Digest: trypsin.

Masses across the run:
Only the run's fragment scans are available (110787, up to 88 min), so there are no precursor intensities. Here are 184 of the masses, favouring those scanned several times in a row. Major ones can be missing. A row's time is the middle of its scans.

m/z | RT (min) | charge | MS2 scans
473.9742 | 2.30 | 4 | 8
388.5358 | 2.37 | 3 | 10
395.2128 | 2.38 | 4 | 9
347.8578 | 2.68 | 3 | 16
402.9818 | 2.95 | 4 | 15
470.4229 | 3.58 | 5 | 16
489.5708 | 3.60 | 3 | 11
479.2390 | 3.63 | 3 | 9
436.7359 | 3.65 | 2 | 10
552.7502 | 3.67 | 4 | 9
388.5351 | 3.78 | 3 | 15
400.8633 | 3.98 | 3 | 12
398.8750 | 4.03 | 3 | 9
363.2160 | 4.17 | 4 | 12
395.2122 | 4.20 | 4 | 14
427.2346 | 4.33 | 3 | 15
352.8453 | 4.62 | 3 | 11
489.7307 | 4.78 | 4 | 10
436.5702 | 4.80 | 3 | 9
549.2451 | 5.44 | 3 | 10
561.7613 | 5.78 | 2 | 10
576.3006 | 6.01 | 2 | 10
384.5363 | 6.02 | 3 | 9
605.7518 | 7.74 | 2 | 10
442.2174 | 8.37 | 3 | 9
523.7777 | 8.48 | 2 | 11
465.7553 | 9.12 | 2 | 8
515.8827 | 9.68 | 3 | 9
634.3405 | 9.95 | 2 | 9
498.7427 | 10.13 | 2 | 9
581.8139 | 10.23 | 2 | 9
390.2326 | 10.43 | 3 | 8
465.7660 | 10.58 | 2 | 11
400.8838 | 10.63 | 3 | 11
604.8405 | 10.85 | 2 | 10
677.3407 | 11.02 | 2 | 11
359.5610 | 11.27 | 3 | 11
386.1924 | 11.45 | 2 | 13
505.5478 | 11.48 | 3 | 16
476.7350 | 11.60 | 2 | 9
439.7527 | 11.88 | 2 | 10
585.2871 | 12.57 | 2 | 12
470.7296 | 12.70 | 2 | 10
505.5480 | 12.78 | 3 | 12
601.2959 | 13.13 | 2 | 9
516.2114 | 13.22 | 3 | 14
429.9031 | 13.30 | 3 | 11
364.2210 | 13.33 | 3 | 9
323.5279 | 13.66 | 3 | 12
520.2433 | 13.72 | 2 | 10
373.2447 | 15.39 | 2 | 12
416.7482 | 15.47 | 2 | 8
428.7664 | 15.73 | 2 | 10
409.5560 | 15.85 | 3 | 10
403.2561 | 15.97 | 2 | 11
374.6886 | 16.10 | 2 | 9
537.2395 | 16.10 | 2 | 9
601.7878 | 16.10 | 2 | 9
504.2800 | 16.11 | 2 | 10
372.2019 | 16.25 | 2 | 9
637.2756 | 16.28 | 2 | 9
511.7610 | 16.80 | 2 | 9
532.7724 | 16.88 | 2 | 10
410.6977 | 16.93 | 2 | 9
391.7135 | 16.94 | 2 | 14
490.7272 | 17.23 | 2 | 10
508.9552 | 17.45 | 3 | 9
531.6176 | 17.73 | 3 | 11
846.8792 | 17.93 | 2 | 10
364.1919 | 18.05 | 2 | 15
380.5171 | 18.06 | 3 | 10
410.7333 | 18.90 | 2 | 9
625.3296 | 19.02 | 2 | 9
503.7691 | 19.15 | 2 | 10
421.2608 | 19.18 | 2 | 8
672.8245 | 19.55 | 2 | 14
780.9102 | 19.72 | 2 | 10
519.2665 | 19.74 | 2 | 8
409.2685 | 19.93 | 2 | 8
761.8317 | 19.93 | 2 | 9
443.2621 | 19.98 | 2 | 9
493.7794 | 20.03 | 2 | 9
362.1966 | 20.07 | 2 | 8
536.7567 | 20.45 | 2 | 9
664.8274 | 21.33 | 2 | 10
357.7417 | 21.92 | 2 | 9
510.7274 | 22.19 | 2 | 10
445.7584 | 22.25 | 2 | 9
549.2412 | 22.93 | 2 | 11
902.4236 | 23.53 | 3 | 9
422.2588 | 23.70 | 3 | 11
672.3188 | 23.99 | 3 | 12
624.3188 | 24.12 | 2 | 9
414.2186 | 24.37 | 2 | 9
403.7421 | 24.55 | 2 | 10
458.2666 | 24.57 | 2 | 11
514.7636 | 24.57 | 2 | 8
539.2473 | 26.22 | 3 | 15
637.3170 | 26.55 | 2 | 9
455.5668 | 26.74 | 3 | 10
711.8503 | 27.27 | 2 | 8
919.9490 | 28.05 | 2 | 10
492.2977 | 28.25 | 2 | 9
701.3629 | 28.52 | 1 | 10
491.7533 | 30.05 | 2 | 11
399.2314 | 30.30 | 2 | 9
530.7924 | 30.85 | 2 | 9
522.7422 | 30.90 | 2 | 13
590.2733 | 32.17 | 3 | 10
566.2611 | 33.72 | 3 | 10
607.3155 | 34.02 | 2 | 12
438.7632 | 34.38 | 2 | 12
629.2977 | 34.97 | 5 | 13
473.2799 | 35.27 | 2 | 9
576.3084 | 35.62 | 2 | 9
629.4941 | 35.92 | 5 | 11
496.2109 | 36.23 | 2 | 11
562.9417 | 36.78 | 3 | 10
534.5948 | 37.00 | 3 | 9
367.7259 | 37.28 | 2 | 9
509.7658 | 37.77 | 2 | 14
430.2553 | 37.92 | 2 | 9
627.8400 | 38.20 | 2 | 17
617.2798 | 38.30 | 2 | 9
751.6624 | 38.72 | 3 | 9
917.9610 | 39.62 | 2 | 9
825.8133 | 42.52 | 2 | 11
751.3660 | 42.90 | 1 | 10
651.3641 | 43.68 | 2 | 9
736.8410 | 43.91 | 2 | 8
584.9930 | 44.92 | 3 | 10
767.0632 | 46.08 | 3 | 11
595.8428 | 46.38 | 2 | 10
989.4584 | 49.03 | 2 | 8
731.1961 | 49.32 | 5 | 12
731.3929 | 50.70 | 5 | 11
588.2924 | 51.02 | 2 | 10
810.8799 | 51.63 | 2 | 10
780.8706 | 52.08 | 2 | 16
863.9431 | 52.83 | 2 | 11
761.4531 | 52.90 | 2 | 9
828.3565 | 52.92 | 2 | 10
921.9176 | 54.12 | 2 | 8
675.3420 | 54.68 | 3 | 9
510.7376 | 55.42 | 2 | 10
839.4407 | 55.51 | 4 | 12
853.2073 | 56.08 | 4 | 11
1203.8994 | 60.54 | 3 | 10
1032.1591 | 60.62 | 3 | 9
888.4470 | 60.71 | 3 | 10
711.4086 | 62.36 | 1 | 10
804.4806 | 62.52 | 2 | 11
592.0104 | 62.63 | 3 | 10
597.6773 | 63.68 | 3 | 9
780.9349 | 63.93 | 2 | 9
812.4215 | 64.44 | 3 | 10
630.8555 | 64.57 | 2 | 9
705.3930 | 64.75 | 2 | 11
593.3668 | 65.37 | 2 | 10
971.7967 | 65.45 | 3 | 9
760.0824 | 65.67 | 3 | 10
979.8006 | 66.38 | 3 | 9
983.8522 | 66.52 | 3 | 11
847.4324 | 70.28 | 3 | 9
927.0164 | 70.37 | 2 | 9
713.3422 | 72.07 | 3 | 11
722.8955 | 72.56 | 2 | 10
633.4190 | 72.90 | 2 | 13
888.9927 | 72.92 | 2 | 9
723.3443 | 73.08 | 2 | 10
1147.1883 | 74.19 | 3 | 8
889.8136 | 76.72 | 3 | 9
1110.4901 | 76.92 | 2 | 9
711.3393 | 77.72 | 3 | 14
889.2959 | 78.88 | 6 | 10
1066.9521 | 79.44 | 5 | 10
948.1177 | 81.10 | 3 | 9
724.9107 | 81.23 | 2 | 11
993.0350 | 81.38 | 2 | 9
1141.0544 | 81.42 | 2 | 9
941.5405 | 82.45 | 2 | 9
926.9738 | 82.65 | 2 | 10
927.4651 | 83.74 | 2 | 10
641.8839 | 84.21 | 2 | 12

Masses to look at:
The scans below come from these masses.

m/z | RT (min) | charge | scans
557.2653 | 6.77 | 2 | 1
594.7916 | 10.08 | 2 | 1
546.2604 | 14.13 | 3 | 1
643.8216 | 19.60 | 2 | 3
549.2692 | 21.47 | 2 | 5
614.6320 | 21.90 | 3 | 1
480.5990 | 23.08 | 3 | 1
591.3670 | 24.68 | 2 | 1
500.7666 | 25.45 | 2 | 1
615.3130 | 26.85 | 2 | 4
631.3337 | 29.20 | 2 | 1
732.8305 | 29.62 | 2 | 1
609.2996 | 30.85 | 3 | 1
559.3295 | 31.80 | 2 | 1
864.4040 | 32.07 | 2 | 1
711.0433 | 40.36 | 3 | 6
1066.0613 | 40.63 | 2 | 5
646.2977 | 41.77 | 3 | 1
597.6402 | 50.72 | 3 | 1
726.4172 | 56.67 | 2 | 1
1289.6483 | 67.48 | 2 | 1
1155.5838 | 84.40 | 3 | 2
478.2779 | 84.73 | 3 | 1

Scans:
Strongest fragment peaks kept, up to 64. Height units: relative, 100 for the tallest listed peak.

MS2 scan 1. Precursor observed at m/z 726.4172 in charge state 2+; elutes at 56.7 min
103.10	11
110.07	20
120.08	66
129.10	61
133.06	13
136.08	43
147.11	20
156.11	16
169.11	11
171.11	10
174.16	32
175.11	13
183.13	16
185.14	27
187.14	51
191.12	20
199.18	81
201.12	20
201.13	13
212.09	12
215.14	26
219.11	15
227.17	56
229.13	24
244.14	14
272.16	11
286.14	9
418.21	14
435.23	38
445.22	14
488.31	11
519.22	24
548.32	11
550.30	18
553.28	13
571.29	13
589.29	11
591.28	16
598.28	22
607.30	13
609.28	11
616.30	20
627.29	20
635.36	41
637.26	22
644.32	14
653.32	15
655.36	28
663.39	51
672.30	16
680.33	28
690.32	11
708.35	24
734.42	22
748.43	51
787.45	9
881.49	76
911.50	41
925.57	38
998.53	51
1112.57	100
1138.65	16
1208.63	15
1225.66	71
Suggested sequence: LIINSYLSIPYR
Match confidence: very high, 99%
Labelled peaks:
ion	m/z
y3	435.23
y4	548.32
y6	748.43
y7	911.50
y8	998.53
y9	1112.57
y10	1225.66
y3-NH3	418.21
y10-NH3	1208.63
Imm-Y	136.08

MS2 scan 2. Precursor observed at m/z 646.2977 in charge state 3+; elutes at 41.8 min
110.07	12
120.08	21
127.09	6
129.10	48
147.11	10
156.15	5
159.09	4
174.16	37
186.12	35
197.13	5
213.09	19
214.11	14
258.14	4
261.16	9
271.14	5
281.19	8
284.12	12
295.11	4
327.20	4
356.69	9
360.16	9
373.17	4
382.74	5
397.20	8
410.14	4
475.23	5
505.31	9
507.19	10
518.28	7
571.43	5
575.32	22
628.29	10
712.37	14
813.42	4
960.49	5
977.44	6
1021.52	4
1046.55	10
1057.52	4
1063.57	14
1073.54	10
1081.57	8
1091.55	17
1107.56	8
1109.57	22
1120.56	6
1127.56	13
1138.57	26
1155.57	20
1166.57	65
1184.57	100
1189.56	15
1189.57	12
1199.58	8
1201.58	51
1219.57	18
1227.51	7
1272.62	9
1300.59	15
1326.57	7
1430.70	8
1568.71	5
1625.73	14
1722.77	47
Suggested sequence: PDFM[+15.9949]LQGGDFTHGTGVGGK
Match confidence: high, 95%
Labelled peaks:
ion	m/z
y1	147.11
y3	261.16
y8	712.37
y8^2+	356.69
y9	813.42
y10	960.49
y13	1189.56
y15	1430.70
b4	507.19
y1-H2O	129.10
y2-H2O	186.12
y14-NH3	1300.59
Imm-H	110.07
Imm-F	120.08

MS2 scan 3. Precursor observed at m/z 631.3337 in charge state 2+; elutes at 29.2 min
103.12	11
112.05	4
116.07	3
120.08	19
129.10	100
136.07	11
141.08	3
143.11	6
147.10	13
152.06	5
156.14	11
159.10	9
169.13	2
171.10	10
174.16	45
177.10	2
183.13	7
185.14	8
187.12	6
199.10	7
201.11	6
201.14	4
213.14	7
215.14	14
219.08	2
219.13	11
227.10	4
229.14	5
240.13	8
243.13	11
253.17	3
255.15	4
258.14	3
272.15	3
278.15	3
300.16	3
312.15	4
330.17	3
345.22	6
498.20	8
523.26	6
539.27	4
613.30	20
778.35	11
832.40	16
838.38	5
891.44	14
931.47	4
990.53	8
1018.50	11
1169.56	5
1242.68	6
Suggested sequence: unassigned

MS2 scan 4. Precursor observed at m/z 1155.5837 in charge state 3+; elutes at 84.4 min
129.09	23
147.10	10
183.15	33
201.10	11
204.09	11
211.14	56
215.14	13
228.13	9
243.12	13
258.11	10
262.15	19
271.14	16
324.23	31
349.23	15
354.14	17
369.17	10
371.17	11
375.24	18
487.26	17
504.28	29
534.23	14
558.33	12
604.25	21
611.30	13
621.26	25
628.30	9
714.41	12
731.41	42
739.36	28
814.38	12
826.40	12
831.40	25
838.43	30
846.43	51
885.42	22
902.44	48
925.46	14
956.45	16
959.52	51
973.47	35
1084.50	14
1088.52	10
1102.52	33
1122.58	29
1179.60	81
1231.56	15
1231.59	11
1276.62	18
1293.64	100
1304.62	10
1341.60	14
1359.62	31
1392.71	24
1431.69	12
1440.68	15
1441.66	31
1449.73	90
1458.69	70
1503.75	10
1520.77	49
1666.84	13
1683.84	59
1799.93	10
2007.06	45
Suggested sequence: QNQYSPLAAEEQVPLIYAGVNGYLDNIELSR
Match confidence: very high, 99%
Labelled peaks:
ion	m/z
y2	262.15
y3	375.24
y4	504.28
y6	731.41
y7	846.43
y8	959.52
y9	1122.58
y10	1179.60
y11	1293.64
y12	1392.71
y13	1449.73
y14	1520.77
y15	1683.84
y18	2007.06
b3	371.17
b4	534.23
b5	621.26
b7	831.40
b8	902.44
b9	973.47
b10	1102.52
b11	1231.56
b12	1359.62
b13	1458.69
y11-NH3	1276.62
y14-NH3	1503.75
b3-NH3	354.14
b7-NH3	814.38
b9-NH3	956.45
b10-H2O	1084.50
b12-H2O	1341.60
b13-H2O	1440.68
b13-NH3	1441.66
int PL	211.14
int EQ	258.11
int PLI	324.23
int PLIYA	558.33
int PLAAEE	611.30

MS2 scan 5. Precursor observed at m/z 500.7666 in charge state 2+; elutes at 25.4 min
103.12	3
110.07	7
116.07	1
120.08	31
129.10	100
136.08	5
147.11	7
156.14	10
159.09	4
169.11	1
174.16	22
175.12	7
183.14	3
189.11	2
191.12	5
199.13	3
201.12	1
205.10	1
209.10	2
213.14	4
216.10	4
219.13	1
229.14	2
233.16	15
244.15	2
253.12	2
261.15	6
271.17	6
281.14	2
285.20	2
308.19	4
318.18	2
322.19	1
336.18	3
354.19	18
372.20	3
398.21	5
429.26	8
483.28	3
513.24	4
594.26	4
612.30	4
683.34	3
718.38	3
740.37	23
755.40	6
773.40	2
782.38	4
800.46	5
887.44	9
Suggested sequence: LFGAVDHNK
Match confidence: very high, 99%
Labelled peaks:
ion	m/z
y1	147.11
y2	261.15
y3	398.21
y4	513.24
y5	612.30
y6	683.34
y8	887.44
b3	318.18
b7	740.37
y1-H2O	129.10
a2	233.16
Imm-H	110.07
Imm-F	120.08

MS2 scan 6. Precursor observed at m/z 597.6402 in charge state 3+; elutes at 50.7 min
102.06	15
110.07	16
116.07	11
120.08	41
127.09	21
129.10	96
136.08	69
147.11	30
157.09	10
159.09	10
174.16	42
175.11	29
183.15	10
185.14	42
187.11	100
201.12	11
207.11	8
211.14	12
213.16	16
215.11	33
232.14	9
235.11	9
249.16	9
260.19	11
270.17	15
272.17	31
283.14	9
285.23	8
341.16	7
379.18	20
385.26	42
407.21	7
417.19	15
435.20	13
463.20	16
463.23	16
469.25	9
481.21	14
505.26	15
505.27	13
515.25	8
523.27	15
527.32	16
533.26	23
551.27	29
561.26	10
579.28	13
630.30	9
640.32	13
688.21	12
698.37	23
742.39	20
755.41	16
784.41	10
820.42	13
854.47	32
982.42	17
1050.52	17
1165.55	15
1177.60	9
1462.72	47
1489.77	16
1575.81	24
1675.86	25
Suggested sequence: DVSPLLDHEDFVYIK at M+1
Match confidence: moderate, 75%
Labelled peaks:
ion	m/z
y1	147.11
y2	260.19
y6	784.41
y8	1050.52
y9	1165.55
y13	1575.81
b10^2+	561.26
a2	187.11
Imm-H	110.07
Imm-F	120.08
Imm-Y	136.08

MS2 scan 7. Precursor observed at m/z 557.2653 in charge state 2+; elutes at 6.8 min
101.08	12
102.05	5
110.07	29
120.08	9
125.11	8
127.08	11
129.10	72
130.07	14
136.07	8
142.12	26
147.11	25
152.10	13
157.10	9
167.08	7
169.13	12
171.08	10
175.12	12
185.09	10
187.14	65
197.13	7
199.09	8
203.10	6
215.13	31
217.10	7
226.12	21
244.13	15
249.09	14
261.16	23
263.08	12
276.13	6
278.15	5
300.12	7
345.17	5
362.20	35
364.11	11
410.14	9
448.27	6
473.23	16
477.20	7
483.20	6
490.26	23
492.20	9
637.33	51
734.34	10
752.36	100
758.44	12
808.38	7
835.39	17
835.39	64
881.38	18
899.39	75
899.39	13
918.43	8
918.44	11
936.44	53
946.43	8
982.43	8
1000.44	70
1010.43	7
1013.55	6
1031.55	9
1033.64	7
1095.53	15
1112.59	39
Suggested sequence: LTM[+15.9949]DFQTNK
Match confidence: very high, 99%
Labelled peaks:
ion	m/z
y2	261.16
y3	362.20
y4	490.26
y5	637.33
y6	752.36
y7	899.39
y8	1000.44
b4	477.20
y2-NH3	244.13
y4-NH3	473.23
y7-CH4SO	835.39
y7-H2O	881.38
y8-CH4SO	936.44
y8-H2O	982.43
b2-H2O	197.13
a2	187.14
int M[+15.9949]DF	410.14
Imm-F	120.08

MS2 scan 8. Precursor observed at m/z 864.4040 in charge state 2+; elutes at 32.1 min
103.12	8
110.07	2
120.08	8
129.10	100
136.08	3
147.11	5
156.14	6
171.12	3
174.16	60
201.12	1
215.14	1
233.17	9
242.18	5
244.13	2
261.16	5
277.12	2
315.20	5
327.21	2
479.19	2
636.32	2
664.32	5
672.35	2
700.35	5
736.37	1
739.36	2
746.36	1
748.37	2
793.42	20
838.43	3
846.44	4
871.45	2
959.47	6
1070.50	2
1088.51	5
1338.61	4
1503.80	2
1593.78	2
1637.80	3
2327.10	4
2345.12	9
Suggested sequence: FLESYEGTEDLEPAK
Match confidence: high, 90%
Labelled peaks:
ion	m/z
y3	315.20
y6	672.35
y9	959.47
y10	1088.51
y12	1338.61
b2	261.16
y1-H2O	129.10
y2-NH3	201.12
y10-H2O	1070.50
a2	233.17
Imm-F	120.08
Imm-Y	136.08

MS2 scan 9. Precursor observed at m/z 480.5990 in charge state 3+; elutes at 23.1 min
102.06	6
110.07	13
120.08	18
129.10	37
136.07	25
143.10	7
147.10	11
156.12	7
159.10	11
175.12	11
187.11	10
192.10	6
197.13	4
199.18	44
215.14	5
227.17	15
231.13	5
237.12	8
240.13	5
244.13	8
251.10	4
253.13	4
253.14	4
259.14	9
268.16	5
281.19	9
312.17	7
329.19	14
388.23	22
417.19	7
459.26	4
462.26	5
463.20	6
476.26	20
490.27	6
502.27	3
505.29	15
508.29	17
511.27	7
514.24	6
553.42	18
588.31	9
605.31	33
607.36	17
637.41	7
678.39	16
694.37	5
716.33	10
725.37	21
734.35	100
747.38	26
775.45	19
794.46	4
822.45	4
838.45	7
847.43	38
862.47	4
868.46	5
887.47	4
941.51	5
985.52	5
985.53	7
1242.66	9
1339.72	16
Suggested sequence: VPGTVFIHENGIR at M+1
Match confidence: high, 90%
Labelled peaks:
ion	m/z
y1	175.12
y4	459.26
y5	588.31
y6	725.37
y7	838.45
y8	985.52
y11	1242.66
y12	1339.72
b2	197.13
Imm-E	102.06
Imm-H	110.07
Imm-F	120.08

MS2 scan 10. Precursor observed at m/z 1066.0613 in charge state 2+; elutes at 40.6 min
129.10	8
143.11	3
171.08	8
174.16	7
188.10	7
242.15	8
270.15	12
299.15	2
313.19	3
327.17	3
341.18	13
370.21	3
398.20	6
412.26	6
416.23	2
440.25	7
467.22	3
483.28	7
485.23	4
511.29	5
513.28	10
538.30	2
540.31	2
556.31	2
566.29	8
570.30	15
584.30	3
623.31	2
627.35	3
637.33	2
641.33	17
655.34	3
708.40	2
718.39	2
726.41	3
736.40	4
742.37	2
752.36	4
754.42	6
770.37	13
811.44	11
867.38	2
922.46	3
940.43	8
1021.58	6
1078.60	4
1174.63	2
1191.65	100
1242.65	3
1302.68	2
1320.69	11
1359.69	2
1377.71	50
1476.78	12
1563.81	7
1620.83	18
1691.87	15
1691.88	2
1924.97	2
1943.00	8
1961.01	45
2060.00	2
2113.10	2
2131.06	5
Suggested sequence: KPDVSQVGEQVIVHPVDER
Match confidence: moderate, 70%
Labelled peaks:
ion	m/z
y10	1191.65
y11	1320.69
y12	1377.71
y13	1476.78
y15	1691.87
b3	341.18
b4	440.25
b6	655.34
b7	754.42
b8	811.44
b11^2+	584.30
y10-NH3	1174.63
y11-H2O	1302.68
y12-H2O	1359.69
b6-H2O	637.33
b7-H2O	736.40
b9-H2O	922.46
a3	313.19
a4	412.26
a6	627.35
a7	726.41

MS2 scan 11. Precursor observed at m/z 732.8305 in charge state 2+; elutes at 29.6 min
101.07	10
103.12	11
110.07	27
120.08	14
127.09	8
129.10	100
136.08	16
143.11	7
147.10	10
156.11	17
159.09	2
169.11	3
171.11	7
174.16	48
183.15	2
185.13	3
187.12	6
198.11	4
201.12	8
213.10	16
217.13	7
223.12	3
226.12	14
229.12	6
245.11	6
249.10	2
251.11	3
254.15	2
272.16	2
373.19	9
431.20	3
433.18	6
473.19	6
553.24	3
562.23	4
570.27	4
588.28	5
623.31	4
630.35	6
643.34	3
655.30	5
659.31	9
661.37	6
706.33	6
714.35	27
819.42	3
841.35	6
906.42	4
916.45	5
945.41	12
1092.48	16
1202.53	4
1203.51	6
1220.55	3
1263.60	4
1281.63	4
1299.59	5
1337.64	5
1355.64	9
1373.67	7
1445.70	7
Suggested sequence: FPQFSQPAEGYHG
Match confidence: very high, 99%
Labelled peaks:
ion	m/z
y4	433.18
y5	562.23
y9	945.41
y10	1092.48
y11	1220.55
y12^2+	659.31
b3	373.19
y8-NH3	841.35
y11-H2O	1202.53
y11-NH3	1203.51
y12-H2O	1299.59
int PQFSQ	588.28
Imm-Q	101.07
Imm-H	110.07
Imm-F	120.08
Imm-Y	136.08

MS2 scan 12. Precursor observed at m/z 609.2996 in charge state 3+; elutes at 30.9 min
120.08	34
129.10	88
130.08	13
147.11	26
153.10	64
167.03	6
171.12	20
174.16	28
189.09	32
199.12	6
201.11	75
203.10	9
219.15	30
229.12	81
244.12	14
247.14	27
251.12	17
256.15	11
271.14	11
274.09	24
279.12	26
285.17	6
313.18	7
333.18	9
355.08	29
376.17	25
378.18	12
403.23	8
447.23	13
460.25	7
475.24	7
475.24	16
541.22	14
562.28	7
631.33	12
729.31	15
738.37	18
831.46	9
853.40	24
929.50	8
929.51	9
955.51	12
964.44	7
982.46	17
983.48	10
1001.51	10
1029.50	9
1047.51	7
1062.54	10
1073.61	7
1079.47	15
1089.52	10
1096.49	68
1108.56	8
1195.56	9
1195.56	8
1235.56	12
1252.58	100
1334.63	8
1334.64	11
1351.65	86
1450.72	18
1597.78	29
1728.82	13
Suggested sequence: PMFVVGVNEDKYNGEK
Match confidence: very high, 99%
Labelled peaks:
ion	m/z
y1	147.11
y3	333.18
y6	738.37
y7	853.40
y8	982.46
y9	1096.49
y10	1195.56
y11	1252.58
y12	1351.65
y13	1450.72
y14	1597.78
y15	1728.82
b3	376.17
b4	475.24
b6	631.33
y1-H2O	129.10
y8-H2O	964.44
y9-NH3	1079.47
y11-NH3	1235.56
y12-NH3	1334.63
a2	201.11
int FV-CO	219.15
int FV	247.14
int MF	279.12
int MFV	378.18
int FVVG	403.23
Imm-F	120.08

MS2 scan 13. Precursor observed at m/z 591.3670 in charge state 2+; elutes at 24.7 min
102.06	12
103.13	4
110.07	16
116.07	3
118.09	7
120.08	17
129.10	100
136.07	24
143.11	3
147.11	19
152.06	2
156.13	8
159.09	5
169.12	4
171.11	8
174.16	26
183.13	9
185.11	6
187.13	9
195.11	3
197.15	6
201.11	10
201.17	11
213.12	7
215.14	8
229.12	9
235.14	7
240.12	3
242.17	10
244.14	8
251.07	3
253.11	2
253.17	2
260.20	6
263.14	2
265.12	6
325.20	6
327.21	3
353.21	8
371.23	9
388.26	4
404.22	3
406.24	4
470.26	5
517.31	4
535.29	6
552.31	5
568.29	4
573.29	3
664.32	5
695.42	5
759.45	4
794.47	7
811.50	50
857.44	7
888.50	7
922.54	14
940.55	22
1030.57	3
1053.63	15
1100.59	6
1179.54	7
Suggested sequence: KLEPLNVQLK
Match confidence: very high, 99%
Labelled peaks:
ion	m/z
y2	260.20
y3	388.26
y7	811.50
y8	940.55
y9	1053.63
b3	371.23
b6	695.42
b7	794.47
b8	922.54
b3-H2O	353.21
int PLNVQ	552.31

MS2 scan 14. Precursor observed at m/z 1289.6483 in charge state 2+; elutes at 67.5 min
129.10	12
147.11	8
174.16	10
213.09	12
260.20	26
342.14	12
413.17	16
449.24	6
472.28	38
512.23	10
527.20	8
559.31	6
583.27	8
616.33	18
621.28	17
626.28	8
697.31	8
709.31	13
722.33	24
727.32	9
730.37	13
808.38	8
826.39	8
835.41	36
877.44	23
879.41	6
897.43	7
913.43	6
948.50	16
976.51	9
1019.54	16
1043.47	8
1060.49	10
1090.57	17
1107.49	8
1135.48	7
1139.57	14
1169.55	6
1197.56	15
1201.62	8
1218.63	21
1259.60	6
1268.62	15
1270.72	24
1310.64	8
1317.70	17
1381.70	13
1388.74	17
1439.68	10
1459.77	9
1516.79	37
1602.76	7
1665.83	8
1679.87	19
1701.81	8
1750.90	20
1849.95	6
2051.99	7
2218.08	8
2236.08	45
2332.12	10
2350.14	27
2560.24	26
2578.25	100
Suggested sequence: SINPDEAVAYGAAVQAAILTGDQSSK at M+2
Match confidence: very high, 99%
Labelled peaks:
ion	m/z
y1	147.11
y4	449.24
y6	621.28
y7	722.33
y8	835.41
y9	948.50
y10	1019.54
y11	1090.57
y12	1218.63
y13	1317.70
y14	1388.74
y15	1459.77
y16	1516.79
y17	1679.87
y18	1750.90
y19	1849.95
b7	727.32
b8	826.39
b9	897.43
b10	1060.49
b13	1259.60
y1-H2O	129.10
y12-NH3	1201.62
b7-H2O	709.31
b8-H2O	808.38
b10-NH3	1043.47
int PDEA	413.17
int PDEAV	512.23
int PDEAVA	583.27

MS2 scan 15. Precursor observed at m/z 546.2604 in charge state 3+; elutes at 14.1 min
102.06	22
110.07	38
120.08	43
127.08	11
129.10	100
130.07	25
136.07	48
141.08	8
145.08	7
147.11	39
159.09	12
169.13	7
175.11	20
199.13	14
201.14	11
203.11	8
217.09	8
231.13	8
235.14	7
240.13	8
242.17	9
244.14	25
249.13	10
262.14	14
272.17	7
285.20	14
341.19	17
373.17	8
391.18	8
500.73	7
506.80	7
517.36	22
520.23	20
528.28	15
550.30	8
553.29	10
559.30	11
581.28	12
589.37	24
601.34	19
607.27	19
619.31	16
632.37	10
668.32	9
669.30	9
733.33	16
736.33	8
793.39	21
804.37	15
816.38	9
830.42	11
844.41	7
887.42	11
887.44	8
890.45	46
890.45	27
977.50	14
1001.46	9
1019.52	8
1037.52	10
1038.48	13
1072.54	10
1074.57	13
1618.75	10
Suggested sequence: QLYGHSFANVEEDK
Match confidence: very high, 99%
Labelled peaks:
ion	m/z
y1	147.11
y2	262.14
y3	391.18
y4	520.23
y5	619.31
y6	733.33
y7	804.37
y9	1038.48
y3-H2O	373.17
b5-H2O	581.28
b6-H2O	668.32
b6-NH3	669.30
b7-NH3	816.38
b8-NH3	887.42
b9-NH3	1001.46
b9-H2O^2+	500.73
Imm-E	102.06
Imm-H	110.07
Imm-F	120.08
Imm-Y	136.07

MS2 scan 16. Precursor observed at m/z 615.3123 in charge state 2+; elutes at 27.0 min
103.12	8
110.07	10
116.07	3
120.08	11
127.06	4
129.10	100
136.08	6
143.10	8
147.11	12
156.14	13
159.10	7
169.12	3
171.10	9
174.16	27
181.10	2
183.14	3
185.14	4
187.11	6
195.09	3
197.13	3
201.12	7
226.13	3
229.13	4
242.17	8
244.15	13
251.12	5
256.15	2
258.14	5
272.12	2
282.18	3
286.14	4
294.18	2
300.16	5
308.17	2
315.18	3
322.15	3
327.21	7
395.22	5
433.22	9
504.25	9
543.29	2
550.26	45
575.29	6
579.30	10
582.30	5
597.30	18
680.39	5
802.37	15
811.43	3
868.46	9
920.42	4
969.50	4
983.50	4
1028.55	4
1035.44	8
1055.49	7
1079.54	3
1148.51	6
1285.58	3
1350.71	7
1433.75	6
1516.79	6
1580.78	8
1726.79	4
Suggested sequence: GNSTGMATITFK at M+2
Match confidence: moderate, 75%
Labelled peaks:
ion	m/z
y2	294.18
y6	680.39
y7	811.43
y8	868.46
y9	969.50
y1-H2O	129.10
Imm-F	120.08

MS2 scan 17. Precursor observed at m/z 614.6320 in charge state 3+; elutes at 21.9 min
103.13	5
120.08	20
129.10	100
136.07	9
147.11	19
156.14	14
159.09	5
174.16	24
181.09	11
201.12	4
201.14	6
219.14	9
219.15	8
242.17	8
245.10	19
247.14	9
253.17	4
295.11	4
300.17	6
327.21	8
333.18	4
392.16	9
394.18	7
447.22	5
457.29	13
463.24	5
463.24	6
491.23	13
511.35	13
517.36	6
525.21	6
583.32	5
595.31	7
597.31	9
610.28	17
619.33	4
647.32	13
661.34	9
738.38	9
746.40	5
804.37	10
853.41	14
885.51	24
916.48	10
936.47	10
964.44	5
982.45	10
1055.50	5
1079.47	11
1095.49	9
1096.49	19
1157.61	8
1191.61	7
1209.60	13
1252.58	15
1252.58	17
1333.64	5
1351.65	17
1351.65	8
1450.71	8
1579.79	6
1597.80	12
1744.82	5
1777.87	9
Compared with scan 12, this peptide measures about 16.00 Da heavier. The peaks in common include that scan's y6, y7, y8, y9, y11, y12, y13 and y14. Moved by the same mass: that scan's b3 to 392.16, b4 to 491.23, b6 to 647.32, y15 to 1744.82.
Suggested sequence: PM[+15.9949]FVVGVNEDKYNGEK
Match confidence: moderate, 75%
Close rivals: P[+15.9949]MFVVGVNEDKYNGEK, very low, 25%
Localization is not certain.
Labelled peaks for the leading candidate:
ion	m/z
y3	333.18
y4	447.22
y5	610.28
y6	738.38
y7	853.41
y8	982.45
y9	1096.49
y11	1252.58
y12	1351.65
y13	1450.71
y14	1597.80
y15	1744.82
b2	245.10
b3	392.16
b4	491.23
b6	647.32
b7	746.40
y1-H2O	129.10
y8-H2O	964.44
y9-NH3	1079.47
y12-H2O	1333.64
y14-H2O	1579.79
b6-CH4SO	583.32
a4	463.24
a6	619.33
int M[+15.9949]FV	394.18
Imm-F	120.08
Imm-Y	136.07

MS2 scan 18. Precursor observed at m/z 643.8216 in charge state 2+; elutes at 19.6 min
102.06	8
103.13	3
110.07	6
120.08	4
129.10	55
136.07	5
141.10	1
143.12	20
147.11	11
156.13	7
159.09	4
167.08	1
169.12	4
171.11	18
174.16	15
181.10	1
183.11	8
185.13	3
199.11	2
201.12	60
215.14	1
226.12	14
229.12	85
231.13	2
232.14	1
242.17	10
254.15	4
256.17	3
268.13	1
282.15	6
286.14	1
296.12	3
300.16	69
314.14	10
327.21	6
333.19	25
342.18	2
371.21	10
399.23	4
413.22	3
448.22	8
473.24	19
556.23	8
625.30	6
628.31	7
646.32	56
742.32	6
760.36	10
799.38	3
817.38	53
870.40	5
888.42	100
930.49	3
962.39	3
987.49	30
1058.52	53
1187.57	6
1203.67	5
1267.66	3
Suggested sequence: VEAVAGNPTDWK
Match confidence: very high, 99%
Labelled peaks:
ion	m/z
y2	333.19
y3	448.22
y5	646.32
y6	760.36
y7	817.38
y8	888.42
y9	987.49
y10	1058.52
y11	1187.57
b2	229.12
b3	300.16
b4	399.23
y1-H2O	129.10
y5-H2O	628.31
y7-H2O	799.38
y8-H2O	870.40
b3-H2O	282.15
int AV	171.11
int PT-H2O	181.10
int PT	199.11
int PTD-H2O	296.12
int PTD	314.14
int VAGN	342.18
Imm-E	102.06

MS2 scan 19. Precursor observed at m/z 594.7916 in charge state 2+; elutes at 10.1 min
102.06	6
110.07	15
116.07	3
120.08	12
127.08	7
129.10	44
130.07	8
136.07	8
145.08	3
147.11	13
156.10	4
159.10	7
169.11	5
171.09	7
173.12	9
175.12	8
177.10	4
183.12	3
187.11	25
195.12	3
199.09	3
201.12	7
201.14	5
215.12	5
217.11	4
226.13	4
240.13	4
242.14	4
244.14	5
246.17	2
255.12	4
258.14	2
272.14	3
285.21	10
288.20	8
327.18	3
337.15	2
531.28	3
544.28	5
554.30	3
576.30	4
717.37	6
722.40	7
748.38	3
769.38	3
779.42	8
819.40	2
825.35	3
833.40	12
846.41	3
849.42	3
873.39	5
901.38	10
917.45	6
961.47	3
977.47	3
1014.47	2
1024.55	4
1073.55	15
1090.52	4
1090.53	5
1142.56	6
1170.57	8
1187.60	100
Suggested sequence: DRAEWNEIR
Match confidence: high, 90%
Labelled peaks:
ion	m/z
y1	175.12
y2	288.20
y4	531.28
y5	717.37
y6	846.41
y7	917.45
y8	1073.55
b7	901.38
b8	1014.47
a2	244.14
a7	873.39
Imm-E	102.06

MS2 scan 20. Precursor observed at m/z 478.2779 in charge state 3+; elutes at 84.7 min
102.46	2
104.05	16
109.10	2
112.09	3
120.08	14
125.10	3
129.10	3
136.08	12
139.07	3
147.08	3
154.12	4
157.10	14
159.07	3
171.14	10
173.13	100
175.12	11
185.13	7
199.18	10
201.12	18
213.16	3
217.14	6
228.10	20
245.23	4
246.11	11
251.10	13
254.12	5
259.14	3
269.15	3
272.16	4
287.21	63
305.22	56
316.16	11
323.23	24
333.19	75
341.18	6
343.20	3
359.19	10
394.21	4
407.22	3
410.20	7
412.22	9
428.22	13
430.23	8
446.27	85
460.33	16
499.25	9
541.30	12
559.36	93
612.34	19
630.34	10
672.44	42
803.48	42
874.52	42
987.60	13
Suggested sequence: SISSALAMILLGTR
Match confidence: very high, 98%
Labelled peaks:
ion	m/z
y1	175.12
y3	333.19
y4	446.27
y5	559.36
y6	672.44
y7	803.48
y8	874.52
y9	987.60
b2	201.12
b7	630.34
y2-NH3	259.14
y3-NH3	316.16
b5-H2O	428.22
b6-H2O	541.30
b7-H2O	612.34
a2	173.13
int AL	185.13
int SSA-H2O	228.10
int SSA	246.11
int SAL	272.16
int ISSA	359.19
Imm-M	104.05
Imm-R-NH3	112.09

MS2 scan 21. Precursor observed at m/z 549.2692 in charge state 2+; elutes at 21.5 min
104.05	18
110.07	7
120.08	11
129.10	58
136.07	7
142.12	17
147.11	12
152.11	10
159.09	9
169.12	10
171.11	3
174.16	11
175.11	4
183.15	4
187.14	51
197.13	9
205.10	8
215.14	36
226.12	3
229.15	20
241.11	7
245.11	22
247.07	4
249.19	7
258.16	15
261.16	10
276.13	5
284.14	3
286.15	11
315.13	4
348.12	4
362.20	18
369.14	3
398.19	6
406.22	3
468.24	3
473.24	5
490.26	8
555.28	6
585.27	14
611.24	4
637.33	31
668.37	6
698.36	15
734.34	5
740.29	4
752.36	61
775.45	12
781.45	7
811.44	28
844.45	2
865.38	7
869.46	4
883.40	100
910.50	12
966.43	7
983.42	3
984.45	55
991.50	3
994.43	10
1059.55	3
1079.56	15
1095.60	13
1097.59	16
Relative to scan 7, this peptide measures about 15.99 Da lighter. Shared peaks include scan 7's y2, y3, y4, y5 and y6. Shifted by that mass: scan 7's y7 to 883.40, y8 to 984.45.
Suggested sequence: LTMDFQTNK
Match confidence: very high, 99%
Labelled peaks:
ion	m/z
y2	261.16
y3	362.20
y4	490.26
y5	637.33
y6	752.36
y7	883.40
y8	984.45
b2	215.14
y1-H2O	129.10
y4-NH3	473.24
y6-H2O	734.34
y7-H2O	865.38
y8-H2O	966.43
b2-H2O	197.13
int MD	247.07
int TMD	348.12
Imm-M	104.05
Imm-F	120.08

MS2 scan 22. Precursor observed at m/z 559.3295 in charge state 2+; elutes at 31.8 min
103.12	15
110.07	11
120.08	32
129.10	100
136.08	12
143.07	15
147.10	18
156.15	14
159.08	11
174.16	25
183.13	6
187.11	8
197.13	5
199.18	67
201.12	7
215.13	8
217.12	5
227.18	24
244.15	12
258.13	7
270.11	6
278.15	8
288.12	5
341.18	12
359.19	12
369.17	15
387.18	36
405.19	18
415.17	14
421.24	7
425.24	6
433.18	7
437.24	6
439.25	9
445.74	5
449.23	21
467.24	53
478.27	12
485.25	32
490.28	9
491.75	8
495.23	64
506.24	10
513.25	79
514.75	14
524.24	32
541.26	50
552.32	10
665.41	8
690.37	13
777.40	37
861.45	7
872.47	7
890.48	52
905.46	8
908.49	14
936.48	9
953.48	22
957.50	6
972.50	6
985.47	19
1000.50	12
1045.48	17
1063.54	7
Suggested sequence: LILSAETIEK at M+1
Match confidence: moderate, 70%
Labelled peaks:
ion	m/z
y4	490.28
y6	690.37
y7	777.40
y8	890.48
y8^2+	445.74
b2	227.18
y1-H2O	129.10
y8-H2O	872.47
y8-NH3^2+	437.24
a2	199.18

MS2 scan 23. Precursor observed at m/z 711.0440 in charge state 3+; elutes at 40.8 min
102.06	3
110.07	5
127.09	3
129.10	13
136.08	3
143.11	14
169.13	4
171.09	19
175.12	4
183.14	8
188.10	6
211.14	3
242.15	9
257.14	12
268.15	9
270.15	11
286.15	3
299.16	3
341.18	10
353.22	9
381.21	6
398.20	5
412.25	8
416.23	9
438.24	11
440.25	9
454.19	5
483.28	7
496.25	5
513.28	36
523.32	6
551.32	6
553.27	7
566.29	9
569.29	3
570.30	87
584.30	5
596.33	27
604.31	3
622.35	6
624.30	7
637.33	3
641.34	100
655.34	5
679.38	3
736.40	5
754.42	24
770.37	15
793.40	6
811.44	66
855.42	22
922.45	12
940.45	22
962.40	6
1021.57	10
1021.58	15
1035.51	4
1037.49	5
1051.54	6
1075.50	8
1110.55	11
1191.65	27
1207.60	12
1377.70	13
Suggested sequence: KPDVSVQGEQVIVHPVDER
Match confidence: moderate, 80%
Labelled peaks:
ion	m/z
y1	175.12
y10	1191.65
y10^2+	596.33
y12	1377.70
b3	341.18
b4	440.25
b7	754.42
b8	811.44
b11^2+	584.30
y2-H2O	286.15
y5-H2O^2+	299.16
b7-H2O	736.40
b9-H2O	922.45
a4	412.25
Imm-E	102.06
Imm-H	110.07

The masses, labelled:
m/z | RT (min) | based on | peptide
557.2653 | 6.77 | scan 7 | LTM[+15.9949]DFQTNK
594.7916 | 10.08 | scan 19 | DRAEWNEIR
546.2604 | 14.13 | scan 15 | QLYGHSFANVEEDK
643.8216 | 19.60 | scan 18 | VEAVAGNPTDWK
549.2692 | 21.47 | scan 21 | LTMDFQTNK
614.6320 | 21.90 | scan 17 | PM[+15.9949]FVVGVNEDKYNGEK (site uncertain)
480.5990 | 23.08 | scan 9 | VPGTVFIHENGIR at M+1
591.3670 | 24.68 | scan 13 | KLEPLNVQLK
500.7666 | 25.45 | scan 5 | LFGAVDHNK
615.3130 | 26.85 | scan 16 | GNSTGMATITFK at M+2 (uncertain)
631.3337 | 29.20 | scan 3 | unknown
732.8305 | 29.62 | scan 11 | FPQFSQPAEGYHG
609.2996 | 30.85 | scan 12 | PMFVVGVNEDKYNGEK
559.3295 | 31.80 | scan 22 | LILSAETIEK at M+1 (uncertain)
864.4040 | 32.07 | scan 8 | FLESYEGTEDLEPAK
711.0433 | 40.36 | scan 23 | KPDVSVQGEQVIVHPVDER (uncertain)
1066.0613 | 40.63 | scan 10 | KPDVSQVGEQVIVHPVDER (uncertain)
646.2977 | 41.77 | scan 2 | PDFM[+15.9949]LQGGDFTHGTGVGGK
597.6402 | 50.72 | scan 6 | DVSPLLDHEDFVYIK at M+1 (uncertain)
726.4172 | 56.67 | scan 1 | LIINSYLSIPYR
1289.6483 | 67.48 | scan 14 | SINPDEAVAYGAAVQAAILTGDQSSK at M+2
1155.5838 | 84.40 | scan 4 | QNQYSPLAAEEQVPLIYAGVNGYLDNIELSR
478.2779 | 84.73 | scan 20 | SISSALAMILLGTR